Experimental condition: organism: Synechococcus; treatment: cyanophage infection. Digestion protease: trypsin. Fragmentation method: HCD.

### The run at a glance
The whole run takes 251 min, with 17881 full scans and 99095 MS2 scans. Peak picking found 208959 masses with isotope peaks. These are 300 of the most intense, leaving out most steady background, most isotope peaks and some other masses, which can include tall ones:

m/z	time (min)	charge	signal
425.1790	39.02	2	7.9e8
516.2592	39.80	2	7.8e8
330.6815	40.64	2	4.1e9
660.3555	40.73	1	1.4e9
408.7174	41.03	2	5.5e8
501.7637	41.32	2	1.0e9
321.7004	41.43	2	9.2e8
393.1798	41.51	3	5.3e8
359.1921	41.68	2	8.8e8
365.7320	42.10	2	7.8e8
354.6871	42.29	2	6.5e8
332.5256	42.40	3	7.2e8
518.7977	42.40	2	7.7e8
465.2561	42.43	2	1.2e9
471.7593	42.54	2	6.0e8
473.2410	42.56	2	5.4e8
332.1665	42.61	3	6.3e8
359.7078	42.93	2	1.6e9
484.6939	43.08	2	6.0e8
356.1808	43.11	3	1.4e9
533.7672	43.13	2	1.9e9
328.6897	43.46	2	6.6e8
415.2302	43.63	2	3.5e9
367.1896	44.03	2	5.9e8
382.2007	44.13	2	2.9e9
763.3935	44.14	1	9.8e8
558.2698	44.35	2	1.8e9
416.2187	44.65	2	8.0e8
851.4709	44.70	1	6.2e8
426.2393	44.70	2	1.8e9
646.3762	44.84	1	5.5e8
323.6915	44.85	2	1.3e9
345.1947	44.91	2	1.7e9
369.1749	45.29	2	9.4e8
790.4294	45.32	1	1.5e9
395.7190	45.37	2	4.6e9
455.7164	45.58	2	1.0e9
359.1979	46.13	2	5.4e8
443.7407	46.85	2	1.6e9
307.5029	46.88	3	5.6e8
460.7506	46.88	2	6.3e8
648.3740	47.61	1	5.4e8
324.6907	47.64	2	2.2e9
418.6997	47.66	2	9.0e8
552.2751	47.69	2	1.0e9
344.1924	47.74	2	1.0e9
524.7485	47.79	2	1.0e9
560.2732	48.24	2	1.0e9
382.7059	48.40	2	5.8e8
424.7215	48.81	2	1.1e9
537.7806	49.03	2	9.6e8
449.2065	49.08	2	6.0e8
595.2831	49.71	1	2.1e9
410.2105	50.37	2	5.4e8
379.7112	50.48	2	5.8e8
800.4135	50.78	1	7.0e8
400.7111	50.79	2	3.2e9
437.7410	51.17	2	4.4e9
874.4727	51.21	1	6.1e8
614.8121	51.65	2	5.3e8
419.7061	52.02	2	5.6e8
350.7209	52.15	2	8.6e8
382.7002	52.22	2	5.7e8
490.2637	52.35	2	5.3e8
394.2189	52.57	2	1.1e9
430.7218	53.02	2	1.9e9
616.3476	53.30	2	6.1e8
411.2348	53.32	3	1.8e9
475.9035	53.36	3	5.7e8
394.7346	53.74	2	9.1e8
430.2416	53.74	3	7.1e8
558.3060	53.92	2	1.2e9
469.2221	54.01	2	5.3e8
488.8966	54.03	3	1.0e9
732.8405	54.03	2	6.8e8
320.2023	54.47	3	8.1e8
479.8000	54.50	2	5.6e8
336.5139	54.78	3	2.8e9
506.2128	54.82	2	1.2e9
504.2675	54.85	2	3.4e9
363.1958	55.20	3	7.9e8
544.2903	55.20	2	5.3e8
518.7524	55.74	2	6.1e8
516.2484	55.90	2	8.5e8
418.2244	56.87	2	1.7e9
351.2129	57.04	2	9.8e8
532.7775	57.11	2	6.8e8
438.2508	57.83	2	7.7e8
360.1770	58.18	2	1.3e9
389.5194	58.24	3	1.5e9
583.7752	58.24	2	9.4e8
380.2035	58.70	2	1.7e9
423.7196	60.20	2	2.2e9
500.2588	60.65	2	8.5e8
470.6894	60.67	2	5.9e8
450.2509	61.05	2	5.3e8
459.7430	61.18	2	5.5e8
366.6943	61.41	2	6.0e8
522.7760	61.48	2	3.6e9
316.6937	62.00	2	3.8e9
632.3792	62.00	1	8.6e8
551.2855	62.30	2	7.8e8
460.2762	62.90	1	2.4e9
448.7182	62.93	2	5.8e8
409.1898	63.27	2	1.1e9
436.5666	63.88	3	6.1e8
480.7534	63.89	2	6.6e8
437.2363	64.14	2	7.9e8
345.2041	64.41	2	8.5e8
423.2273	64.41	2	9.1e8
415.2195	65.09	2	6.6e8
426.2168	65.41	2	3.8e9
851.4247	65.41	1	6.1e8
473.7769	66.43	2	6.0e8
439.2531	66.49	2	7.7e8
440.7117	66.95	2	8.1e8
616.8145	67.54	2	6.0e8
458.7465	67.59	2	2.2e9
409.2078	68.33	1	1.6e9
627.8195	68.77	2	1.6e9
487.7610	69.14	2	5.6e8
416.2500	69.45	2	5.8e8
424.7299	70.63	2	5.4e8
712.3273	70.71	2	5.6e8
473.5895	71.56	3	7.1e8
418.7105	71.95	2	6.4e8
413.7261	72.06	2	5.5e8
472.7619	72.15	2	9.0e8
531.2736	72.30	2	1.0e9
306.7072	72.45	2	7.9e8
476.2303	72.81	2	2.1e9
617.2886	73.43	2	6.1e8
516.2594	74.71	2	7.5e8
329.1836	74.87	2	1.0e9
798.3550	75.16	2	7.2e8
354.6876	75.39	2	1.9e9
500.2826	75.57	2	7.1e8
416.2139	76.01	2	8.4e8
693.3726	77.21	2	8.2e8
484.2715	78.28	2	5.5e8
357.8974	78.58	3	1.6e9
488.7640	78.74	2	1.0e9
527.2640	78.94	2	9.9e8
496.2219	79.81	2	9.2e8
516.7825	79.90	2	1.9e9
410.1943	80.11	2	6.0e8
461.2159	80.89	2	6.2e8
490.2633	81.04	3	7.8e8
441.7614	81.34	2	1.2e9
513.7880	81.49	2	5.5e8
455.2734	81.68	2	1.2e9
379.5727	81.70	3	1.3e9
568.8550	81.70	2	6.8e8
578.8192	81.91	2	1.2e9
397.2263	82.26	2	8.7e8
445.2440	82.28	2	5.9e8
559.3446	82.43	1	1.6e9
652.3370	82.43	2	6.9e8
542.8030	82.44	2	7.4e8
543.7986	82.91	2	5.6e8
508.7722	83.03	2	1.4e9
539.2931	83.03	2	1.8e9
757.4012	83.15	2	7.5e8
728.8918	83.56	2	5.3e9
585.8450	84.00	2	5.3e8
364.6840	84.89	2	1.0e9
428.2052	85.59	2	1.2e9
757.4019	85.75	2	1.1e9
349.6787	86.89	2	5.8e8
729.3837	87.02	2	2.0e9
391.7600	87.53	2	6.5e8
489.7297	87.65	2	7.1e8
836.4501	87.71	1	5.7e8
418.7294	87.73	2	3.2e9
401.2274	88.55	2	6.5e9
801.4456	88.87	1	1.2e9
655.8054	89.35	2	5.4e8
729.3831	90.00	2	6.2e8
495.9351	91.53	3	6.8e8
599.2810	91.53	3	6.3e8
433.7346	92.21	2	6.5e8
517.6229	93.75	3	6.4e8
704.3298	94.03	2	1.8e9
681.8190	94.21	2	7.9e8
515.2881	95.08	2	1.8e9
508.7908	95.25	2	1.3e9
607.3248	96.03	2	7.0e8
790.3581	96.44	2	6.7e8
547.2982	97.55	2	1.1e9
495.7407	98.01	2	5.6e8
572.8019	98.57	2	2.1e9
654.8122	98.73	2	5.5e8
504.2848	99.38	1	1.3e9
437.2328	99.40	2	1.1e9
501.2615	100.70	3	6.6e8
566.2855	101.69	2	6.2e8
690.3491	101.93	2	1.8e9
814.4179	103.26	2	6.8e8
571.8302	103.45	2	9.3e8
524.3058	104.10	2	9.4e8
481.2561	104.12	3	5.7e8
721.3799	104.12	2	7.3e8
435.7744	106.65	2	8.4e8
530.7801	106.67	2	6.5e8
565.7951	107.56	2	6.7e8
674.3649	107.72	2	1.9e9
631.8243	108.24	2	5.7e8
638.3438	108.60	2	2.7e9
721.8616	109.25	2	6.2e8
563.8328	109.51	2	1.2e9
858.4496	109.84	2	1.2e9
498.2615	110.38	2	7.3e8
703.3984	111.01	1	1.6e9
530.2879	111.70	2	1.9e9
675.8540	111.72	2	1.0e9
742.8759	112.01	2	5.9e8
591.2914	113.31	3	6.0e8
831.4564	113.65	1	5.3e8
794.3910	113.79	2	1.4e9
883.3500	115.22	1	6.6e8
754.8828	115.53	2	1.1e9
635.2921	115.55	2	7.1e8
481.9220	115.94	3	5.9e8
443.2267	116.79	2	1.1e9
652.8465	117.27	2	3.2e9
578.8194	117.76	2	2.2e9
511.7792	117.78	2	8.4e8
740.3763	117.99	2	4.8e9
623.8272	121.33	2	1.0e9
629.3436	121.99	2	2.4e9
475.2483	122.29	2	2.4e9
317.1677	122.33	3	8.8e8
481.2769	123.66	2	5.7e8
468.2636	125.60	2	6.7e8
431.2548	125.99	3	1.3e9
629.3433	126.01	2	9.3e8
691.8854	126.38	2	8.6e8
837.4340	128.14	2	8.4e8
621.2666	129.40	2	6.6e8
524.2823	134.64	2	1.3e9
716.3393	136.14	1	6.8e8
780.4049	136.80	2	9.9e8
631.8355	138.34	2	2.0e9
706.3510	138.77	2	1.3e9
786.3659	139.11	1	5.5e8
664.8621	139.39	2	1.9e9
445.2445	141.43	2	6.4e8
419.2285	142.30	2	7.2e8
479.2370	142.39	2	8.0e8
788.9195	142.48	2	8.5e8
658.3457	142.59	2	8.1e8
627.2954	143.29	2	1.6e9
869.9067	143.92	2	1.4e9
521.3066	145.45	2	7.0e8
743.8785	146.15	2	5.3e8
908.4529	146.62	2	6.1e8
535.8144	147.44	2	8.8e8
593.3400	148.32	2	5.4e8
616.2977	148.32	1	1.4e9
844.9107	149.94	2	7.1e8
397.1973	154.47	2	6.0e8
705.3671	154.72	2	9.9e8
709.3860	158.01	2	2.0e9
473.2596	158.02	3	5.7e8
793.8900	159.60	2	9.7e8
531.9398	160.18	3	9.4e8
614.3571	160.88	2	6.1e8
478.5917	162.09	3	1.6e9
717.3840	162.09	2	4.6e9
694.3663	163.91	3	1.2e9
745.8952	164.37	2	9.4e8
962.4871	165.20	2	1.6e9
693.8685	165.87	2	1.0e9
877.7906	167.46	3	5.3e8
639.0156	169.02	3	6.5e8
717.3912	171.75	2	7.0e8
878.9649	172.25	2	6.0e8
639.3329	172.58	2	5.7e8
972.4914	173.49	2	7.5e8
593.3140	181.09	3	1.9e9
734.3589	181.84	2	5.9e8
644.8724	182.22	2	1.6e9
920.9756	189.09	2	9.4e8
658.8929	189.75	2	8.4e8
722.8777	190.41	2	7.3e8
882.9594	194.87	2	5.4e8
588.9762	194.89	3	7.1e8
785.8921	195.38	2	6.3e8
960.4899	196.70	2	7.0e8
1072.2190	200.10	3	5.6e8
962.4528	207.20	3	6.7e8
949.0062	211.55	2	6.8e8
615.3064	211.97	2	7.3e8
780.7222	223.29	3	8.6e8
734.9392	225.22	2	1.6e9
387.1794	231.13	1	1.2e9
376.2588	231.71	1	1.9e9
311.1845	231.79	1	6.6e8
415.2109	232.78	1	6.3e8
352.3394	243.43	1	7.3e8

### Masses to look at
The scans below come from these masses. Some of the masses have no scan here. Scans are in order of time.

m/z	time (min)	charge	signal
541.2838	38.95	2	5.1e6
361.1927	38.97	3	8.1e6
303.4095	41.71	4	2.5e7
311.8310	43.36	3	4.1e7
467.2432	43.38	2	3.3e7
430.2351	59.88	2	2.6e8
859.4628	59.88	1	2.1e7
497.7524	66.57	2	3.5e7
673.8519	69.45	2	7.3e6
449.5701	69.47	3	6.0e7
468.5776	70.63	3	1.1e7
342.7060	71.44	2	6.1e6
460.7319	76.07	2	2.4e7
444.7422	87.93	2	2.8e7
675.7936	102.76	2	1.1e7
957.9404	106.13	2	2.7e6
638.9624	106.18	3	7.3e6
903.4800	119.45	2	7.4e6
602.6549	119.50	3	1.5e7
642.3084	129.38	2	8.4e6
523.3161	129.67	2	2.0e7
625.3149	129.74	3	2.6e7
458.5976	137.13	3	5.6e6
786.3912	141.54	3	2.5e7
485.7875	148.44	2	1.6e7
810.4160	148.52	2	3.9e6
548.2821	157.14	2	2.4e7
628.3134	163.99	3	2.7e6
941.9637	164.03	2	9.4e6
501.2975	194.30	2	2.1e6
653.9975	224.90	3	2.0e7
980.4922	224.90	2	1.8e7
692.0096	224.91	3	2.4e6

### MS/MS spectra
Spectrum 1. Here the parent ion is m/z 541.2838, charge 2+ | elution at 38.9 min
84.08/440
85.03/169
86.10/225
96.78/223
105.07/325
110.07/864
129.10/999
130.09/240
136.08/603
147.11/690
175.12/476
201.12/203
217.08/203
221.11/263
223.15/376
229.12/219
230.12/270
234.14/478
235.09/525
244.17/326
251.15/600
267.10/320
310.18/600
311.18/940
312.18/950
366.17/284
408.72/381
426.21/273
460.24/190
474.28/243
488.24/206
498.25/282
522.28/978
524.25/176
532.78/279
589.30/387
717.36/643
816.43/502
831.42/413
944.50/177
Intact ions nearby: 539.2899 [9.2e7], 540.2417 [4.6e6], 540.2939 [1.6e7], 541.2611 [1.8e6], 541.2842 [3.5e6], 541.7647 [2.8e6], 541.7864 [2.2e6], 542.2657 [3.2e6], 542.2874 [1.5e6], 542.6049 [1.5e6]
Sequences that fit:
1) HLEKNPESK: secure, 99%
Matched peaks: 129.10: y1-H2O, 110.07: imm. H, 147.11: y1, 251.15: b2, 234.14: y2, 84.08: imm. K-NH3, 831.42: y7, 223.15: a2, 130.09: y1-NH3, 86.10: imm. L/I, 460.24: y4, 944.50: y8

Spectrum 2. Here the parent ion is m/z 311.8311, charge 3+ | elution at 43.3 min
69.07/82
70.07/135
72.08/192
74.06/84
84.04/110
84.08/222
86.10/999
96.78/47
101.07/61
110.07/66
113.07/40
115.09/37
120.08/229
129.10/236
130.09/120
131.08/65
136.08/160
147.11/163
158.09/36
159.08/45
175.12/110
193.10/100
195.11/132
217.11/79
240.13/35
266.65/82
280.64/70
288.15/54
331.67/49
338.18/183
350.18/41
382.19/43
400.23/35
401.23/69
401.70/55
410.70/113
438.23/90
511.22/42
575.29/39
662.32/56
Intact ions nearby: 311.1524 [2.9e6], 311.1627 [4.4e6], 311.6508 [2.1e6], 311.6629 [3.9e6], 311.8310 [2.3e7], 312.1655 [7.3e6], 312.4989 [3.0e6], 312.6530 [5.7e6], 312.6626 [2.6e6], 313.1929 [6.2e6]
Sequences that fit:
1) IGTSHGAYK: secure, 99%
Matched peaks: 86.10: imm. L/I, 129.10: y1-H2O, 84.08: imm. K-NH3, 147.11: y1, 136.08: imm. Y, 130.09: y1-NH3, 410.70: y8++, 438.23: y4, 74.06: y1++, 110.07: imm. H, 131.08: internal GT-CO, 662.32: y6, 401.70: y8-H2O++, 288.15: y5++, 331.67: y6++, 159.08: internal GT, 382.19: y7++, 575.29: y5

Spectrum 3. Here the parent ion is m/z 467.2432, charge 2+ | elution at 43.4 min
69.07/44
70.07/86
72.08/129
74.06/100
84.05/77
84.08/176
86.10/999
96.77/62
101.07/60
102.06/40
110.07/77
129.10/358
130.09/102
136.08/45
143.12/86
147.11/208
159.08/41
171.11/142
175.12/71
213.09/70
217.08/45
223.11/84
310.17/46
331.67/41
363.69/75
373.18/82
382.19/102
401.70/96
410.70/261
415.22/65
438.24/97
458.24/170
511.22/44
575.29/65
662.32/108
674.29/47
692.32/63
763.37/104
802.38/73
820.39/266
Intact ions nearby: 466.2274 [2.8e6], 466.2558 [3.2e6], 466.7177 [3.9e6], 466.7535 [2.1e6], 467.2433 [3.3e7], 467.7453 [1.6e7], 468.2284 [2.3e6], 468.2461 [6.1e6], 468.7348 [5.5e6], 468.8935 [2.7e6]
Same neutral mass as scan 2, in a different charge state and at about the same time. Shared peaks include scan 2's y1, y4, y5, y6, y6++, y7++ and y8++.
Sequences that fit:
1) IGTSHGAYK: secure, 99%
Matched peaks: 86.10: imm. L/I, 129.10: y1-H2O, 820.39: y8, 410.70: y8++, 147.11: y1, 84.08: imm. K-NH3, 458.24: precursor-H2O++, 171.11: b2, 662.32: y6, 763.37: y7, 382.19: y7++, 130.09: y1-NH3, 74.06: imm. T, 438.24: y4, 401.70: y8-H2O++, 143.12: a2, 373.18: y7-H2O++, 110.07: imm. H, 802.38: y8-H2O, 575.29: y5, 310.17: y2, 136.08: imm. Y, 159.08: internal GT, 331.67: y6++

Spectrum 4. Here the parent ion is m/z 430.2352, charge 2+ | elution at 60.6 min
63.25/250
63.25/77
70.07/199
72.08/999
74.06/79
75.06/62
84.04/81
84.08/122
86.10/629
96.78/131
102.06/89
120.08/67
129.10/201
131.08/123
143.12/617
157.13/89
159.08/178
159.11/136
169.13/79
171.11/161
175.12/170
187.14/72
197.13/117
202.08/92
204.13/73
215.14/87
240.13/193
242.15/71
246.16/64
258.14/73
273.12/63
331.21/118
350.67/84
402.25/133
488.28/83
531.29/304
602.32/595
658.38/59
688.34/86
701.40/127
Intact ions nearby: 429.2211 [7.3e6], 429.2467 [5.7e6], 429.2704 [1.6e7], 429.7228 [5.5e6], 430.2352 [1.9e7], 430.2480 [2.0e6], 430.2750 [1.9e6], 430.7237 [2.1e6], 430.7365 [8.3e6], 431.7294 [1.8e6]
Sequences that fit:
1) ASVAEINR: probable, 95%
Matched peaks: 72.08: imm. V, 86.10: imm. L/I, 143.12: internal VA-CO, 602.32: y5, 531.29: y4, 240.13: b3-H2O, 159.08: b2, 175.12: y1, 171.11: internal VA, 402.25: y3, 701.40: y6, 131.08: a2, 102.06: imm. E, 84.04: imm. E-H2O, 258.14: b3

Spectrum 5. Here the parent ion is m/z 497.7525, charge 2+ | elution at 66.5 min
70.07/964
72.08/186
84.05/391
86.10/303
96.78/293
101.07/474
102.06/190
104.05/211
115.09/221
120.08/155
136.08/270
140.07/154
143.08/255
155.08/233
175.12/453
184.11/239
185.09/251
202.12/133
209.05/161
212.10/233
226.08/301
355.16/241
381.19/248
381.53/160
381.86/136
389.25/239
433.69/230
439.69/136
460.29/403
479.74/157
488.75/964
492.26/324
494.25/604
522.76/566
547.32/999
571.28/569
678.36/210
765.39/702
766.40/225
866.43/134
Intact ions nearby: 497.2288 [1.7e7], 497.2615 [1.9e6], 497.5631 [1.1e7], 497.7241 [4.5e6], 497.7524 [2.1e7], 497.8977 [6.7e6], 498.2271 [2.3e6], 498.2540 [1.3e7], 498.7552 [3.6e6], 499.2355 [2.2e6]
Sequences that fit:
1) QTSMSATIR: secure, 99%
Matched peaks: 547.32: y5, 488.75: precursor-H2O++, 765.39: y7, 101.07: a1, 175.12: y1, 460.29: y4, 84.05: imm. Q-NH3, 86.10: imm. L/I, 389.25: y3, 212.10: b2-H2O, 104.05: imm. M, 678.36: y6, 202.12: a2

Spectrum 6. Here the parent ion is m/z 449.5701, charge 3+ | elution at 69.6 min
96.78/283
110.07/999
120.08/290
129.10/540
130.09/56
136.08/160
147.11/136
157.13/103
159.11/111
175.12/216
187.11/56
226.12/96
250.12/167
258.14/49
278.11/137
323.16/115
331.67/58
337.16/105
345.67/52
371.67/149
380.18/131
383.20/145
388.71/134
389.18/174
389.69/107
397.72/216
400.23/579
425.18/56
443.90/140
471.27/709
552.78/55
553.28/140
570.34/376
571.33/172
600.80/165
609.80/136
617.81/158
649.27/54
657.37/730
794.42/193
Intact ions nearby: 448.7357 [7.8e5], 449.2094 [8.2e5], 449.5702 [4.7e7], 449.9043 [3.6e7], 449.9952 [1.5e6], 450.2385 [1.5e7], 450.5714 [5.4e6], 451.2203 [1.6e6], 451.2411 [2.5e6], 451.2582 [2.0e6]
Sequences that fit:
1) KNYFHSVAPQR: secure, 99%
Matched peaks: 110.07: imm. H, 657.37: y6, 471.27: y4, 400.23: y3, 570.34: y5, 120.08: imm. F, 175.12: y1, 397.72: y7++, 794.42: y7, 389.18: b3-NH3, 250.12: internal NY-CO, 600.80: y10-H2O++, 136.08: imm. Y, 383.20: y3-NH3, 443.90: precursor-NH3+++, 553.28: b4, 278.11: internal NY, 609.80: y10++, 388.71: y7-H2O++, 380.18: b6-H2O++, 159.11: internal SV-CO, 337.16: b5-NH3++, 226.12: b2-NH3, 187.11: internal SV, 425.18: internal NYF, 552.78: y9++, 345.67: b5++, 258.14: internal SVA

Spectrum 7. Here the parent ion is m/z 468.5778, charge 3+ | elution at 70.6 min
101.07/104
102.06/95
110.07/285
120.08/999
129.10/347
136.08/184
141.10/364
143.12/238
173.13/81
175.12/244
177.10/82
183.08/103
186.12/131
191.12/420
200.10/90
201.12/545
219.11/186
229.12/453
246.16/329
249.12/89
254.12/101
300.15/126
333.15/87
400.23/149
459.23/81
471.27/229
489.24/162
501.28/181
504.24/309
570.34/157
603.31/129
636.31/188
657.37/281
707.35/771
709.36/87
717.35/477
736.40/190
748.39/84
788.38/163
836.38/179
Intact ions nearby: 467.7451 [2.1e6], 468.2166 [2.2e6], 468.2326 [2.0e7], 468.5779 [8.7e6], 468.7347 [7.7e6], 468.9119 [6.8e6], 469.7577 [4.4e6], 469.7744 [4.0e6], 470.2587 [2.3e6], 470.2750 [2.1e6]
Sequences that fit:
1) K[Carbamidomethyl]NYFHSVAPQR: uncertain, 45%
2) KNYFH[Carbamidomethyl]SVAPQR: outside chance, 35%
Same sequence; the site is what is uncertain.
Matched peaks under the best match: 120.08: imm. F, 110.07: imm. H, 657.37: y6, 175.12: y1, 471.27: y4, 136.08: imm. Y, 570.34: y5, 400.23: y3, 101.07: imm. Q

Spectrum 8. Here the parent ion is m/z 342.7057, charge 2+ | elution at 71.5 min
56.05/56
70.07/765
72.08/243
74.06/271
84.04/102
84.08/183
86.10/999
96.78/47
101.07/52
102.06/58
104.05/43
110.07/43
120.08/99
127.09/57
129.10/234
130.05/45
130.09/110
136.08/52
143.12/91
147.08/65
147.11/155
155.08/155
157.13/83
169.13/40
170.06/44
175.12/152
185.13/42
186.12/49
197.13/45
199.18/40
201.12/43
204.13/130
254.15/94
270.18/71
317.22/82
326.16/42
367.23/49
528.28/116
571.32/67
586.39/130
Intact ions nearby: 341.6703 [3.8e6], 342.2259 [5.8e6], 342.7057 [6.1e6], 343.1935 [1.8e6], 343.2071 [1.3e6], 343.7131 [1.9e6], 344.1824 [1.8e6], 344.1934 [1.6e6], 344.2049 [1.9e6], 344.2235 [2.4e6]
Sequences that fit:
1) LGPVGGGK: uncertain, 60%
2) INVGPGK: outside chance, 10%
The fragments do not clearly separate these candidates.
Matched peaks under the best match: 86.10: imm. L/I, 70.07: imm. P, 72.08: imm. V, 129.10: y1-H2O, 84.08: imm. K-NH3, 147.11: y1, 155.08: internal GP, 204.13: y2, 130.09: y1-NH3, 254.15: internal GPV, 143.12: a2, 571.32: y7, 127.09: internal GP-CO, 186.12: y2-H2O, 367.23: b4, 197.13: internal PV, 169.13: internal PV-CO

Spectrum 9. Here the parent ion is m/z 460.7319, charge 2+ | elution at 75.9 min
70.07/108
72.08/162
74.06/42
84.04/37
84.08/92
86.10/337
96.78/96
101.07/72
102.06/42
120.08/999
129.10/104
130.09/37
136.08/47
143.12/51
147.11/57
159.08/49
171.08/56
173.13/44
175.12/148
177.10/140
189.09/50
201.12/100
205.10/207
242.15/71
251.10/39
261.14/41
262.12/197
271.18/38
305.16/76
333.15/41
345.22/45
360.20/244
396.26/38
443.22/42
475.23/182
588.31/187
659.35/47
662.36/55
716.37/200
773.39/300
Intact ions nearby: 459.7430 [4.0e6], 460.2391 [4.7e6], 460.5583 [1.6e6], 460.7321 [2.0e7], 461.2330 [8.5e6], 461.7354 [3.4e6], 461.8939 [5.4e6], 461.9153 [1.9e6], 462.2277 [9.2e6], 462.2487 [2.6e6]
Sequences that fit:
1) FGGALDGQR: secure, 99%
Matched peaks: 120.08: imm. F, 86.10: imm. L/I, 773.39: y8, 360.20: y3, 205.10: b2, 716.37: y7, 262.12: b3, 588.31: y5, 475.23: y4, 175.12: y1, 177.10: a2, 305.16: a4, 101.07: imm. Q, 242.15: internal GAL, 659.35: y6, 333.15: b4, 84.04: imm. Q-NH3

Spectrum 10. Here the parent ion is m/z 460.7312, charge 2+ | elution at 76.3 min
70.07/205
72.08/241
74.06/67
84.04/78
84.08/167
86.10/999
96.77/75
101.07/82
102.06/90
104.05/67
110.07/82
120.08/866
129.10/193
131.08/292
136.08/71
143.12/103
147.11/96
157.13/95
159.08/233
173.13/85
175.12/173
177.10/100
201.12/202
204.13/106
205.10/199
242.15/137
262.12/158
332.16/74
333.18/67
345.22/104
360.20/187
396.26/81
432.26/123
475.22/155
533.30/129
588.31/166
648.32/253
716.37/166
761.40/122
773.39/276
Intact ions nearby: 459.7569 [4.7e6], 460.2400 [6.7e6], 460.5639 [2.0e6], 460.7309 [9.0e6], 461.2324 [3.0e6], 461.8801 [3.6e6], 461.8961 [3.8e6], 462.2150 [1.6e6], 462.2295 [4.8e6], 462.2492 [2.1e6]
The same precursor as scan 9 and at about the same time. The peaks in common include that scan's b2, b3, y1, y3, y4, y5, y7 and y8.
Sequences that fit:
1) FGGALDGQR: secure, 99%
Matched peaks: 86.10: imm. L/I, 120.08: imm. F, 773.39: y8, 205.10: b2, 360.20: y3, 175.12: y1, 588.31: y5, 716.37: y7, 262.12: b3, 475.22: y4, 242.15: internal GAL, 177.10: a2, 101.07: imm. Q, 84.04: imm. Q-NH3

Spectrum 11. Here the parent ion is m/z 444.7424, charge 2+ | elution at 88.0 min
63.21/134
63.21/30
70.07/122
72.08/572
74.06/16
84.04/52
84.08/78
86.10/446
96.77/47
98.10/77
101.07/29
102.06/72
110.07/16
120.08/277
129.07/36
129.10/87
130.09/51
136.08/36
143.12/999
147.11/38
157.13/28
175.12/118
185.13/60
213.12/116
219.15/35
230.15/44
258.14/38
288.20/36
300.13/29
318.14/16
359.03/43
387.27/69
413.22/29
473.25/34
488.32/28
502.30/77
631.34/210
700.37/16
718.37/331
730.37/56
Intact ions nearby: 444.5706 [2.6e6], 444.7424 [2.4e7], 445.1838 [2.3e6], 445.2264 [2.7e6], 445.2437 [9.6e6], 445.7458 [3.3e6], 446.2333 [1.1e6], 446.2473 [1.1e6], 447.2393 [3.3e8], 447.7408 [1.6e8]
Sequences that fit:
1) GLSEDVIR: uncertain, 55%
2) [Carbamidomethyl]-LSEDVIR: outside chance, 35%
The fragments do not clearly separate these candidates.
Matched peaks under the best match: 143.12: a2, 72.08: imm. V, 86.10: imm. L/I, 718.37: y6, 631.34: y5, 175.12: y1, 502.30: y4, 102.06: imm. E, 387.27: y3, 84.04: imm. E-H2O, 230.15: a3, 258.14: b3, 288.20: y2, 700.37: y6-H2O

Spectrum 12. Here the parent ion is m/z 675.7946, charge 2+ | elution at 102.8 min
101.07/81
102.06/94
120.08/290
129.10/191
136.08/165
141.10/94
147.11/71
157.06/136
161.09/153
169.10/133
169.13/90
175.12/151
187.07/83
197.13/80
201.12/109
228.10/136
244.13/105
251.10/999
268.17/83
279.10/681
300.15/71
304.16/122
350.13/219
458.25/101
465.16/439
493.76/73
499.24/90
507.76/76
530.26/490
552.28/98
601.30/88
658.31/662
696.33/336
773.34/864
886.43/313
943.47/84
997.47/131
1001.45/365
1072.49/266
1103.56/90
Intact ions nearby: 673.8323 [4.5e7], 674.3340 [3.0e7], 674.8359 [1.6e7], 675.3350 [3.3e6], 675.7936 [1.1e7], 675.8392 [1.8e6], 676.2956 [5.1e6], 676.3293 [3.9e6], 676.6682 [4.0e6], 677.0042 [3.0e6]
Sequences that fit:
1) DYADIDGAPEER: secure, 99%
Matched peaks: 251.10: a2, 773.34: y7, 279.10: b2, 658.31: y6, 530.26: y4, 465.16: b4, 1001.45: y9, 886.43: y8, 1072.49: y10, 350.13: b3, 136.08: imm. Y, 175.12: y1, 169.10: internal AP, 304.16: y2, 141.10: internal AP-CO, 102.06: imm. E, 601.30: y5, 187.07: internal AD, 300.15: internal ADI

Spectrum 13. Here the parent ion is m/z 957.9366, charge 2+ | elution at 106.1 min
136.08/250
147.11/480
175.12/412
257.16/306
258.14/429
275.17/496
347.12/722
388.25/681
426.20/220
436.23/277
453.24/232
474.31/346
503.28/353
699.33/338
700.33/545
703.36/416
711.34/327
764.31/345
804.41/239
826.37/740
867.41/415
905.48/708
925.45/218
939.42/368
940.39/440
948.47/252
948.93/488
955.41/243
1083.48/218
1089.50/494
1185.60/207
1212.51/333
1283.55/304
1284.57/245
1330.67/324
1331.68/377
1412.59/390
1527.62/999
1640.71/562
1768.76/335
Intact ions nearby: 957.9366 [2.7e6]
Sequences that fit:
1) YREVYDEQEAEDLQK: secure, 99%
Matched peaks: 1527.62: b12, 826.37: b6, 388.25: y3, 1640.71: b13, 275.17: y2, 1089.50: y9, 948.93: precursor-H2O++, 147.11: y1, 258.14: y2-NH3, 703.36: y6, 1412.59: b11, 503.28: y4, 764.31: b12++, 1768.76: b14, 1212.51: b9, 711.34: b5, 257.16: y2-H2O, 1283.55: b10, 136.08: imm. Y, 955.41: b7, 1083.48: b8

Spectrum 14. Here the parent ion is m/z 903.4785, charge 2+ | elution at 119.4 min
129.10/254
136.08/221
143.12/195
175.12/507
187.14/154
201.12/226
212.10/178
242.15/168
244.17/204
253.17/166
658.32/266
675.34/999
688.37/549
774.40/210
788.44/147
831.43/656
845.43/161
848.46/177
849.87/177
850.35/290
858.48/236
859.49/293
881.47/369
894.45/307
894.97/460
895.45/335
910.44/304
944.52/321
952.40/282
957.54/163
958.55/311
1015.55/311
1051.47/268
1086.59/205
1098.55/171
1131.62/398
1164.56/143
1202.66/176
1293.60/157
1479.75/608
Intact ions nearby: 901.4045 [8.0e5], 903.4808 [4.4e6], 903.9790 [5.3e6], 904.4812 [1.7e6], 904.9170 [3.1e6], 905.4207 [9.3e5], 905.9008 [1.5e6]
Sequences that fit:
1) GLRETYAALGVPTGSASR: probable, 90%
Matched peaks: 675.34: y7, 831.43: y9, 1479.75: y15, 175.12: y1, 894.97: precursor-NH3++, 1131.62: b11, 944.52: y10, 1015.55: y11, 658.32: y7-NH3, 136.08: imm. Y, 774.40: y8, 1086.59: y12, 143.12: a2, 242.15: internal ALG

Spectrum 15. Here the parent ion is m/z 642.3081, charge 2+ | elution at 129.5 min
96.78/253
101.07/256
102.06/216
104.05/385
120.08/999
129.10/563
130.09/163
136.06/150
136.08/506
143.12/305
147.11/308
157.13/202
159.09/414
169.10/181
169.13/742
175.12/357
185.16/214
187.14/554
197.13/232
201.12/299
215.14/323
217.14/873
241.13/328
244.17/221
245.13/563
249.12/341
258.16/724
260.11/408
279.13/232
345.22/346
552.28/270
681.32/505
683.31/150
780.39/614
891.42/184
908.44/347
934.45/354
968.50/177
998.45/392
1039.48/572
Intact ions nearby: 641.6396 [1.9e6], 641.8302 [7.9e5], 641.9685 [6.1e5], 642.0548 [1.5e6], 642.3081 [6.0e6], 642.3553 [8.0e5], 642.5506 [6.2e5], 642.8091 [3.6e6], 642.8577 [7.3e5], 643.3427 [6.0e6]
Sequences that fit:
1) LMMQVESGNFK: secure, 99%
Matched peaks: 120.08: imm. F, 217.14: a2, 780.39: y7, 1039.48: y9, 245.13: b2, 129.10: y1-H2O, 681.32: y6, 104.05: imm. M, 908.44: y8, 147.11: y1, 552.28: y5, 101.07: imm. Q, 102.06: imm. E, 891.42: y8-NH3, 130.09: y1-NH3

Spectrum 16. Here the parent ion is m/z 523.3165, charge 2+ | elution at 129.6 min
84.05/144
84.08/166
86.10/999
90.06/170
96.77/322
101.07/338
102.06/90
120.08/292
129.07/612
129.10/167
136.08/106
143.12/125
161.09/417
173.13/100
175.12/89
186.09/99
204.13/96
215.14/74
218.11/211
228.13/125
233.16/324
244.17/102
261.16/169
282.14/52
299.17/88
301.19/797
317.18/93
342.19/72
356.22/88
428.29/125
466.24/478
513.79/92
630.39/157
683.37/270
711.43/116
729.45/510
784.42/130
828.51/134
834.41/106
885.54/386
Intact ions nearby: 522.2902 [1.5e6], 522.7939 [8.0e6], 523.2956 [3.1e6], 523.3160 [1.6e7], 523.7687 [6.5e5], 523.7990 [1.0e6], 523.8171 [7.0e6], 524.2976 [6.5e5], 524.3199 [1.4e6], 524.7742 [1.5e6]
Sequences that fit:
1) KSVITTVVGAA: secure, 99%
Matched peaks: 86.10: imm. L/I, 729.45: b7, 161.09: y2, 885.54: b9, 218.11: y3, 90.06: y1, 84.08: imm. K-NH3, 630.39: b6, 828.51: b8, 428.29: b4, 228.13: internal VGA, 711.43: b7-H2O, 317.18: y4, 299.17: y4-H2O, 356.22: b7-H2O++

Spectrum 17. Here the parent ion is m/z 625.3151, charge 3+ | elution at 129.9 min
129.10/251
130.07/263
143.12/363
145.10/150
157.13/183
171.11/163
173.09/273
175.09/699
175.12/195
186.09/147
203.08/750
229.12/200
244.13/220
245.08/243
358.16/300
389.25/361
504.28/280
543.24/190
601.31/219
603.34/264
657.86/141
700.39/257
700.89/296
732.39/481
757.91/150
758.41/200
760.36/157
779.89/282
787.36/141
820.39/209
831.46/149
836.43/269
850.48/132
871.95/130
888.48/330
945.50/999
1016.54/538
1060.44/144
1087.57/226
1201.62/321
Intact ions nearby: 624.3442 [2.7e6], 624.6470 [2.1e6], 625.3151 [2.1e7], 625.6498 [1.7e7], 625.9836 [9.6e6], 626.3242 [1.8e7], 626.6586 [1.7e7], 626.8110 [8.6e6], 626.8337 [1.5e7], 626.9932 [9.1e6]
Sequences that fit:
1) MAIDEINAAGGVEVDGK[Carbamidomethyl]K: favoured, 70%
Matched peaks: 945.50: y9, 203.08: b2, 175.09: a2, 1016.54: y10, 732.39: y6, 389.25: y3, 888.48: y8, 1201.62: y12, 358.16: internal IDE, 779.89: y15++, 504.28: y4, 836.43: y16++, 603.34: y5, 129.10: y1-H2O, 245.08: internal DE, 1087.57: y11, 244.13: y4-NH3++, 601.31: y12++, 229.12: internal ID, 831.46: y7, 186.09: internal NA, 657.86: y13++, 787.36: b7, 871.95: y17++

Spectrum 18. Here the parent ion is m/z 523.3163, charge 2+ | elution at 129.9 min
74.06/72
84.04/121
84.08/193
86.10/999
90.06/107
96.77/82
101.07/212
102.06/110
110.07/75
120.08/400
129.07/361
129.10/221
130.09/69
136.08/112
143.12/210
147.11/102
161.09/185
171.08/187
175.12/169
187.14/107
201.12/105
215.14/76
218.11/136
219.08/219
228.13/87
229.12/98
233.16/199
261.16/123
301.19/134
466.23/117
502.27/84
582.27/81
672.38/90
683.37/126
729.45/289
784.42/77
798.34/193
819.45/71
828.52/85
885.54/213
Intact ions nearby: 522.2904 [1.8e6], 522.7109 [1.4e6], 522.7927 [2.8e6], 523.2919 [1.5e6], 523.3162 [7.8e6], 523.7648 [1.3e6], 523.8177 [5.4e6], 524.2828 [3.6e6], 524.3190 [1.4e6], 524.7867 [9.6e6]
Same precursor as scan 16 and at about the same time. The peaks in common include that scan's b7, b8, b9, y1, y2 and y3.
Sequences that fit:
1) KSVITTVVGAA: favoured, 70%
Matched peaks: 86.10: imm. L/I, 729.45: b7, 885.54: b9, 84.08: imm. K-NH3, 161.09: y2, 218.11: y3, 90.06: y1, 228.13: internal VGA, 828.52: b8, 74.06: imm. T

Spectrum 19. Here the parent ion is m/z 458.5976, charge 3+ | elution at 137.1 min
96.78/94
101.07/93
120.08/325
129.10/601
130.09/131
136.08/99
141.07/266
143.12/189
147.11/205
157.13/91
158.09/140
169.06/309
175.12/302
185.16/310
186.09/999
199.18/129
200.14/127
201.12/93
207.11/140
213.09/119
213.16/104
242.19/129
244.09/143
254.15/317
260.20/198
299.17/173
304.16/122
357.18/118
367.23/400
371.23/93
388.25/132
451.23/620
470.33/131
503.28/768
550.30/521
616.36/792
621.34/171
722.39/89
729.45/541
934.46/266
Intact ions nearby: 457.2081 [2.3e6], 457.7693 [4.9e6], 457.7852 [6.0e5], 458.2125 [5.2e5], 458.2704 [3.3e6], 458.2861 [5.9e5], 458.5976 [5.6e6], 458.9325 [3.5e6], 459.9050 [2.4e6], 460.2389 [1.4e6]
Sequences that fit:
1) VIKVPDTAVFER: secure, 99%
Matched peaks: 451.23: y3, 550.30: y4, 120.08: imm. F, 185.16: a2, 175.12: y1, 934.46: y8, 621.34: y5, 158.09: y1-NH3, 304.16: y2, 213.16: b2, 722.39: y6

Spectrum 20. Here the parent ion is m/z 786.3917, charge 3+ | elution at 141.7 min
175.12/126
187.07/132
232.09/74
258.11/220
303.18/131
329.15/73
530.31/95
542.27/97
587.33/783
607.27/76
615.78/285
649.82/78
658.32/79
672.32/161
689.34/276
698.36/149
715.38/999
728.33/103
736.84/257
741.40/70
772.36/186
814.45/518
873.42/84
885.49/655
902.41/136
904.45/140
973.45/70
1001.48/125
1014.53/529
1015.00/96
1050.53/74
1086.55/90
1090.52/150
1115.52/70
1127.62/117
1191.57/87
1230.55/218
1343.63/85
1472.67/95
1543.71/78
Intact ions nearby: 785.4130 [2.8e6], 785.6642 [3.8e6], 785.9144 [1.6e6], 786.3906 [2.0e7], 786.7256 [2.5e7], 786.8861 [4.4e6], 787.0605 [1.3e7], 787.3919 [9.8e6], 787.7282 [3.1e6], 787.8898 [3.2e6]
Sequences that fit:
1) ADAAGRFPSQNDLEAVQGNIQR: secure, 99%
Matched peaks: 715.38: y6, 587.33: y5, 885.49: y8, 1014.53: y9, 814.45: y7, 615.78: b12++, 689.34: b7, 736.84: b14++, 258.11: b3, 1230.55: b12, 772.36: b15++, 672.32: b13++, 698.36: y6-NH3, 187.07: b2, 303.18: y2, 175.12: y1, 1001.48: b10, 1127.62: y10, 728.33: b14-NH3++, 542.27: b6, 1015.00: y18++, 530.31: y4, 1472.67: b14, 1343.63: b13, 873.42: b9, 1543.71: b15, 607.27: b12-NH3++, 1050.53: y19++, 329.15: b4, 1115.52: b11

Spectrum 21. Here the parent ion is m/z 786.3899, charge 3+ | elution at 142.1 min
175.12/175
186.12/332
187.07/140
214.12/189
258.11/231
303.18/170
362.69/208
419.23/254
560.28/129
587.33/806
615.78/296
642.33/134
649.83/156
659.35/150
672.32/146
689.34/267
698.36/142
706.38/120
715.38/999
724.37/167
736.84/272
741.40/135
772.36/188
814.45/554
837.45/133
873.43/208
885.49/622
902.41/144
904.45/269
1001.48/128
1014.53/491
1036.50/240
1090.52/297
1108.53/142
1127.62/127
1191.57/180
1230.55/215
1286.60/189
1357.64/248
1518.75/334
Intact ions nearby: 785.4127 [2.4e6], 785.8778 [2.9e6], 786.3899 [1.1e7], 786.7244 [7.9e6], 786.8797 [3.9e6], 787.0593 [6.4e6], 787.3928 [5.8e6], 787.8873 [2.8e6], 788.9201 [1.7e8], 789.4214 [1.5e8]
Same precursor as scan 20 and at about the same time. The peaks in common include that scan's y1, y2, y5, y6, y7, y8, y9 and y10.
Sequences that fit:
1) ADAAGRFPSQNDLEAVQGNIQR: secure, 99%
Matched peaks: 715.38: y6, 587.33: y5, 885.49: y8, 814.45: y7, 1014.53: y9, 615.78: b12++, 736.84: b14++, 689.34: b7, 258.11: b3, 1230.55: b12, 772.36: b15++, 175.12: y1, 303.18: y2, 724.37: y20+++, 672.32: b13++, 698.36: y6-NH3, 187.07: b2, 1001.48: b10, 1127.62: y10

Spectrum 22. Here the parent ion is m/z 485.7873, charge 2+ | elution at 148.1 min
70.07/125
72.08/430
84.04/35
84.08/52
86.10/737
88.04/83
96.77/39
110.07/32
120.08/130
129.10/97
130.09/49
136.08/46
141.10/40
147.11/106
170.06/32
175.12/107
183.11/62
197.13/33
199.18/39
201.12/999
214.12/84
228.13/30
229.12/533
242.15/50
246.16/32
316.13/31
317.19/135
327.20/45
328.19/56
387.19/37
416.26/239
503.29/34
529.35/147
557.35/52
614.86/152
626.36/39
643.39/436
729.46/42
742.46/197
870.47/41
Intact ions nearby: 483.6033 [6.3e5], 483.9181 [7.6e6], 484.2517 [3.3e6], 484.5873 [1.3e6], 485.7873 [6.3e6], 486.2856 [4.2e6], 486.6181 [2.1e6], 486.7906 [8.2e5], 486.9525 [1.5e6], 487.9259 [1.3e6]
Sequences that fit:
1) QDVVIVAAR: probable, 90%
2) LAEQLGIAR: outside chance, 10%
The fragments do not clearly separate these candidates.
Matched peaks under the best match: 86.10: imm. L/I, 72.08: imm. V, 416.26: y4, 529.35: y5, 317.19: y3, 175.12: y1, 88.04: imm. D, 242.15: internal VAA, 84.04: imm. Q-NH3, 246.16: y2

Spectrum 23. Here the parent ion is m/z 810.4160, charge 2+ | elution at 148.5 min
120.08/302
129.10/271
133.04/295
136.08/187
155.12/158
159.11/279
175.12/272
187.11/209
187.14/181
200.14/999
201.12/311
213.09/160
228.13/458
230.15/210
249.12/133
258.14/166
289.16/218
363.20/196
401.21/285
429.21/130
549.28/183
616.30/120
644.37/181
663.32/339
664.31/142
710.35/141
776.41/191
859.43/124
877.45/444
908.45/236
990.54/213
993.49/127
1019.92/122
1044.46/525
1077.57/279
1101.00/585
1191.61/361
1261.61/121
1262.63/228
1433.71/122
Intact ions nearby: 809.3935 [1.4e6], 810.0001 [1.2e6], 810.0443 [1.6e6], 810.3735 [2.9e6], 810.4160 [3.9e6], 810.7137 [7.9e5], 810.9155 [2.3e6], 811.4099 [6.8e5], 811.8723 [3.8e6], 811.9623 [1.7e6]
Sequences that fit:
1) SVGNANSLTINWTSR: probable, 90%
Matched peaks: 877.45: y7, 1191.61: y10, 663.32: y5, 401.21: a5, 159.11: a2, 1077.57: y9, 175.12: y1, 990.54: y8, 187.11: b2, 363.20: y3, 776.41: y6, 549.28: y4, 429.21: b5, 1433.71: y13

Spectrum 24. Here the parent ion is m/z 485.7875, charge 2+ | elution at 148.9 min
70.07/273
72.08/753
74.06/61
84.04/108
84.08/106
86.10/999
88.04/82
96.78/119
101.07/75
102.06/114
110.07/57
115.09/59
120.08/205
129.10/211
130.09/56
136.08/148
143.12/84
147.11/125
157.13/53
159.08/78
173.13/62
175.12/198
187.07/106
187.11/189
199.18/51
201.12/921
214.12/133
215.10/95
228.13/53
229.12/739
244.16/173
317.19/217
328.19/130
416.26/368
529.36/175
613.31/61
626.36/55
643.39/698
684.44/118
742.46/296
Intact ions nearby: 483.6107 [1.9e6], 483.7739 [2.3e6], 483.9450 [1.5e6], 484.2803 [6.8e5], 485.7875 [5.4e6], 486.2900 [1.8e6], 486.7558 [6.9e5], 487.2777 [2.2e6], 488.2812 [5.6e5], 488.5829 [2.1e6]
The same precursor as scan 22. The peaks in common include that scan's y1, y3, y4 and y5.
Sequences that fit:
1) QDVVIVAAR: uncertain, 60%
2) LAEQLGIAR: outside chance, 35%
The fragments do not clearly separate these candidates.
Matched peaks under the best match: 86.10: imm. L/I, 72.08: imm. V, 416.26: y4, 317.19: y3, 175.12: y1, 529.36: y5, 84.04: imm. Q-NH3, 88.04: imm. D, 101.07: a1

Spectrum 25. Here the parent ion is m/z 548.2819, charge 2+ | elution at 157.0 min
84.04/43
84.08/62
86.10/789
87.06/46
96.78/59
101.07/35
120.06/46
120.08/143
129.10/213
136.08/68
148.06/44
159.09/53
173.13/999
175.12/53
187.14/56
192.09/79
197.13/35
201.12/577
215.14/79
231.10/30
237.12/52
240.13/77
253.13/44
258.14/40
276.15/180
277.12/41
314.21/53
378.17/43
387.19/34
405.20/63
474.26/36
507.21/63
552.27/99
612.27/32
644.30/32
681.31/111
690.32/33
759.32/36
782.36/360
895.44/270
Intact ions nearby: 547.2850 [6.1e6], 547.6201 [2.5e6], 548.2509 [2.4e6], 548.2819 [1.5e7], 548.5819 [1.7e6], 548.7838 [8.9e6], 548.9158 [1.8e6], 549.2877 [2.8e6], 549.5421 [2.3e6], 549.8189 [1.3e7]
Sequences that fit:
1) SLITEFEKE: secure, 99%
Matched peaks: 173.13: a2, 86.10: imm. L/I, 201.12: b2, 782.36: y6, 895.44: y7, 276.15: y2, 120.08: imm. F, 681.31: y5, 552.27: y4, 215.14: internal IT, 405.20: y3, 507.21: internal TEFE, 84.08: imm. K-NH3, 187.14: internal IT-CO, 314.21: b3, 148.06: y1, 378.17: internal TEF, 84.04: imm. E-H2O, 277.12: internal EF, 258.14: y2-H2O, 197.13: internal IT-H2O, 387.19: y3-H2O, 231.10: internal TE

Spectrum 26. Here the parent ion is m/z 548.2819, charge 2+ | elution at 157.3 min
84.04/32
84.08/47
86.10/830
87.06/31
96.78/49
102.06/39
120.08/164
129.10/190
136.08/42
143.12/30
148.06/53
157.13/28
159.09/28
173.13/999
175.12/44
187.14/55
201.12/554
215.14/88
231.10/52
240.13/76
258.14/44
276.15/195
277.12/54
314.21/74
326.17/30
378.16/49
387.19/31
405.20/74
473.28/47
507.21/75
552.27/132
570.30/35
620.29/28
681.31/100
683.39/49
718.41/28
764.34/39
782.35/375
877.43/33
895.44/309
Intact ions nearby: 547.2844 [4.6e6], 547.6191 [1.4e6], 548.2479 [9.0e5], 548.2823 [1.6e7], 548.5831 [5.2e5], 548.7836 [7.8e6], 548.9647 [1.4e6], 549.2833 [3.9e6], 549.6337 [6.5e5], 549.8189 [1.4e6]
Same precursor as scan 25 and at about the same time. The peaks in common include scan 25's b2, b3, y1, y2, y4, y5, y6 and y7.
Sequences that fit:
1) SLITEFEKE: secure, 99%
Matched peaks: 173.13: a2, 86.10: imm. L/I, 201.12: b2, 782.35: y6, 895.44: y7, 276.15: y2, 120.08: imm. F, 552.27: y4, 681.31: y5, 215.14: internal IT, 507.21: internal TEFE, 314.21: b3, 187.14: internal IT-CO, 277.12: internal EF, 148.06: y1, 231.10: internal TE, 378.16: internal TEF, 84.08: imm. K-NH3, 258.14: y2-H2O, 764.34: y6-H2O, 102.06: imm. E, 877.43: y7-H2O, 84.04: imm. E-H2O, 387.19: y3-H2O

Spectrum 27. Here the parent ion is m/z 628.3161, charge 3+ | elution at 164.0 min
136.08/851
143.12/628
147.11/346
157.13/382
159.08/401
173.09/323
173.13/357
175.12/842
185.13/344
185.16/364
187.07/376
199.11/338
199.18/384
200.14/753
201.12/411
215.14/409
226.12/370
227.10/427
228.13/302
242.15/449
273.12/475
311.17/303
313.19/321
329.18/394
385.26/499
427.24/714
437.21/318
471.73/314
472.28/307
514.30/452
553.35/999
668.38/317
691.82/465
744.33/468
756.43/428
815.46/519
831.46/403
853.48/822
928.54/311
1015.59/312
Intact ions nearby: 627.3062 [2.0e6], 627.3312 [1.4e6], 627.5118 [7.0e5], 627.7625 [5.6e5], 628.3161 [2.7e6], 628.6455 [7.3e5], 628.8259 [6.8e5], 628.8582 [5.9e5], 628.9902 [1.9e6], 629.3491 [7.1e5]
Sequences that fit:
1) IADPQGFDADPELEPLR: probable, 90%
Matched peaks: 175.12: y1, 853.48: y7, 427.24: y7++, 385.26: y3, 514.30: y4, 756.43: y6, 157.13: a2, 185.13: b2

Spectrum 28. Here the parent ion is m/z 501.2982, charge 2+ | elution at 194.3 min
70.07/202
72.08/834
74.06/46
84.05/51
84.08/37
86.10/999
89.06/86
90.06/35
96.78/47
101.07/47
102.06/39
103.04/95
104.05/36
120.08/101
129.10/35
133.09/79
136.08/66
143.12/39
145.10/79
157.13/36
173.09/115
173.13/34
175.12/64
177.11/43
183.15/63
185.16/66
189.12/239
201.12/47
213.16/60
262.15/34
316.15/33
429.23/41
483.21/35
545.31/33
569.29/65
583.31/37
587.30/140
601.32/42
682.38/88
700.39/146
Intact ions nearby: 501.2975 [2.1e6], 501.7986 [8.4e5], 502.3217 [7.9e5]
Sequences that fit:
1) TAVSDLILVA: secure, 99%
Matched peaks: 86.10: imm. L/I, 72.08: imm. V, 189.12: y2, 700.39: b7, 587.30: b6, 173.09: b2, 682.38: b7-H2O, 145.10: a2, 185.16: internal LV-CO, 569.29: b6-H2O, 213.16: internal LV, 74.06: a1, 429.23: internal SDLI, 90.06: y1, 316.15: internal SDL

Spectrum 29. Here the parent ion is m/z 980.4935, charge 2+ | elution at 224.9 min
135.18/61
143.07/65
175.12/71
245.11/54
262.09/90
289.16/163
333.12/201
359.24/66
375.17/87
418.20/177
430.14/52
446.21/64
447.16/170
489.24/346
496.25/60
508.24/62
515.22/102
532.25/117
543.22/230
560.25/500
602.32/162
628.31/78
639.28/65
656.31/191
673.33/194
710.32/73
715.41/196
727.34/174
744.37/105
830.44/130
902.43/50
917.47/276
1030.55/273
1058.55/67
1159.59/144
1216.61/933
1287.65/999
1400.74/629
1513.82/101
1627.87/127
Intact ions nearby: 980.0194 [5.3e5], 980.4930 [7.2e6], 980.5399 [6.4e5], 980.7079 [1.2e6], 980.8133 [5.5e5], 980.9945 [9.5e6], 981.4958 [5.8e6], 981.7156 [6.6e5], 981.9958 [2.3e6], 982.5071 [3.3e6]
Sequences that fit:
1) NAM[Oxidation]NLLAGELSDLLAENR: secure, 99%
Matched peaks: 1287.65: y12, 1216.61: y11, 1400.74: y13, 560.25: b5, 489.24: y4, 917.47: y8, 1030.55: y9, 543.22: b5-NH3, 333.12: b3, 715.41: y6, 673.33: b6, 656.31: b6-NH3, 418.20: y3, 727.34: b7-NH3, 447.16: b4, 289.16: y2, 602.32: y5, 1159.59: y10, 830.44: y7, 1627.87: y15, 532.25: a5, 744.37: b7, 1513.82: y14, 262.09: internal M[Oxidation]N, 375.17: internal M[Oxidation]NL, 175.12: y1, 446.21: internal AM[Oxidation]NL, 496.25: b5-CH4SO, 430.14: b4-NH3

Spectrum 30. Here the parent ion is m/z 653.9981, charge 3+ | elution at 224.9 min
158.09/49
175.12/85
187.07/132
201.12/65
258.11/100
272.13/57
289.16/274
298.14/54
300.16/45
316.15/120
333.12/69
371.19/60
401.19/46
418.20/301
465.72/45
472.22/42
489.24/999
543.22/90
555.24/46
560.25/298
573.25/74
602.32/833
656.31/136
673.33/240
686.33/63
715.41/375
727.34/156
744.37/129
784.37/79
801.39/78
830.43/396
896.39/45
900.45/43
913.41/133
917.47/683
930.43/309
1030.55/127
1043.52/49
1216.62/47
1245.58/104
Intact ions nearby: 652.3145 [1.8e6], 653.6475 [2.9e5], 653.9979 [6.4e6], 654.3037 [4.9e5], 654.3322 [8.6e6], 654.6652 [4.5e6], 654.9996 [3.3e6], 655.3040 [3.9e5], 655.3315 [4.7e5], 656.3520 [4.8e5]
The same neutral mass as scan 29, at another charge and at about the same time. Recurring here: that scan's y3, y4, y5, y6, y7, y8, y9 and y11.
Sequences that fit:
1) NAM[Oxidation]NLLAGELSDLLAENR: secure, 99%
Matched peaks: 489.24: y4, 602.32: y5, 917.47: y8, 830.43: y7, 715.41: y6, 930.43: b9, 418.20: y3, 560.25: b5, 289.16: y2, 673.33: b6, 727.34: b7-NH3, 656.31: b6-NH3, 913.41: b9-NH3, 187.07: internal GE, 744.37: b7, 1030.55: y9, 316.15: internal LSD, 1245.58: b12, 258.11: internal AGE, 543.22: b5-NH3, 175.12: y1, 784.37: b8-NH3, 801.39: b8, 333.12: b3, 201.12: internal LS, 371.19: internal LAGE, 272.13: y2-NH3, 298.14: internal LSD-H2O, 158.09: a2, 1043.52: b10, 1216.62: y11, 300.16: internal GEL, 472.22: y4-NH3

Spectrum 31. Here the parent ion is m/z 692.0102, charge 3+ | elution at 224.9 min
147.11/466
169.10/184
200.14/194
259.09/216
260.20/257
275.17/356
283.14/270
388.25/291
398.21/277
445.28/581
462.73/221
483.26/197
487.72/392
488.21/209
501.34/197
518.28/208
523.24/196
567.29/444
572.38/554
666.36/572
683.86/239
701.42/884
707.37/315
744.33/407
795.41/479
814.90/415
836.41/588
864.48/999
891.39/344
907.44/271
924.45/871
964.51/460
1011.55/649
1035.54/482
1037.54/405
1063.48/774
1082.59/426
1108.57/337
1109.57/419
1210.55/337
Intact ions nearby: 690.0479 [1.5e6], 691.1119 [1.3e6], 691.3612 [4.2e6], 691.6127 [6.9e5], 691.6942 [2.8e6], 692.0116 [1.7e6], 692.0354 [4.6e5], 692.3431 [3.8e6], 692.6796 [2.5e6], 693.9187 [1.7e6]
Sequences that fit:
1) DGSDRVNFTAFYEALLGAK: secure, 99%
Matched peaks: 864.48: y8, 701.42: y7, 1063.48: b10, 1011.55: y9, 572.38: y6, 147.11: y1, 1082.59: y10, 744.33: b7, 487.72: b9-H2O++, 275.17: y3, 891.39: b8, 1210.55: b11, 388.25: y4, 488.21: b9-NH3++, 501.34: y5, 523.24: b10-H2O++, 200.14: y2-H2O

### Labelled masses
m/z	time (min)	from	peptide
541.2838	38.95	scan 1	HLEKNPESK
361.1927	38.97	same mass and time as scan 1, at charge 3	HLEKNPESK
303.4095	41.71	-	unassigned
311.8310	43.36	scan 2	IGTSHGAYK
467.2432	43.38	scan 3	IGTSHGAYK
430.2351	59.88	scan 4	ASVAEINR
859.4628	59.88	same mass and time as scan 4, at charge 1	ASVAEINR
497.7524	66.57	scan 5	QTSMSATIR
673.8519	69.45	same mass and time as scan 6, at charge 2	KNYFHSVAPQR
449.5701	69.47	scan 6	KNYFHSVAPQR
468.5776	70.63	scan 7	K[Carbamidomethyl]NYFHSVAPQR (only a guess)
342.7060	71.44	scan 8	LGPVGGGK (uncertain)
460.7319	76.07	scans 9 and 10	FGGALDGQR
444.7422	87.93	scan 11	GLSEDVIR (uncertain)
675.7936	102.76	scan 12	DYADIDGAPEER
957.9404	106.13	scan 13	YREVYDEQEAEDLQK
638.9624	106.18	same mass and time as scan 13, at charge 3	YREVYDEQEAEDLQK
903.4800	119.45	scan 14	GLRETYAALGVPTGSASR
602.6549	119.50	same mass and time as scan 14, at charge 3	GLRETYAALGVPTGSASR
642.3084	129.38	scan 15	LMMQVESGNFK
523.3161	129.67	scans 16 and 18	KSVITTVVGAA
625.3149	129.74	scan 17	MAIDEINAAGGVEVDGK[Carbamidomethyl]K (uncertain)
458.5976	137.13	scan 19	VIKVPDTAVFER
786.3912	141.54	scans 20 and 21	ADAAGRFPSQNDLEAVQGNIQR
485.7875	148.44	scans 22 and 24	QDVVIVAAR
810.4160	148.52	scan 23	SVGNANSLTINWTSR
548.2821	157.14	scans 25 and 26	SLITEFEKE
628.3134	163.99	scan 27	IADPQGFDADPELEPLR
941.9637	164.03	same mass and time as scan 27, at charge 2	IADPQGFDADPELEPLR
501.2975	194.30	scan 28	TAVSDLILVA
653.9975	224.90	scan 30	NAM[Oxidation]NLLAGELSDLLAENR
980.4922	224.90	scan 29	NAM[Oxidation]NLLAGELSDLLAENR
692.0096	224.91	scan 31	DGSDRVNFTAFYEALLGAK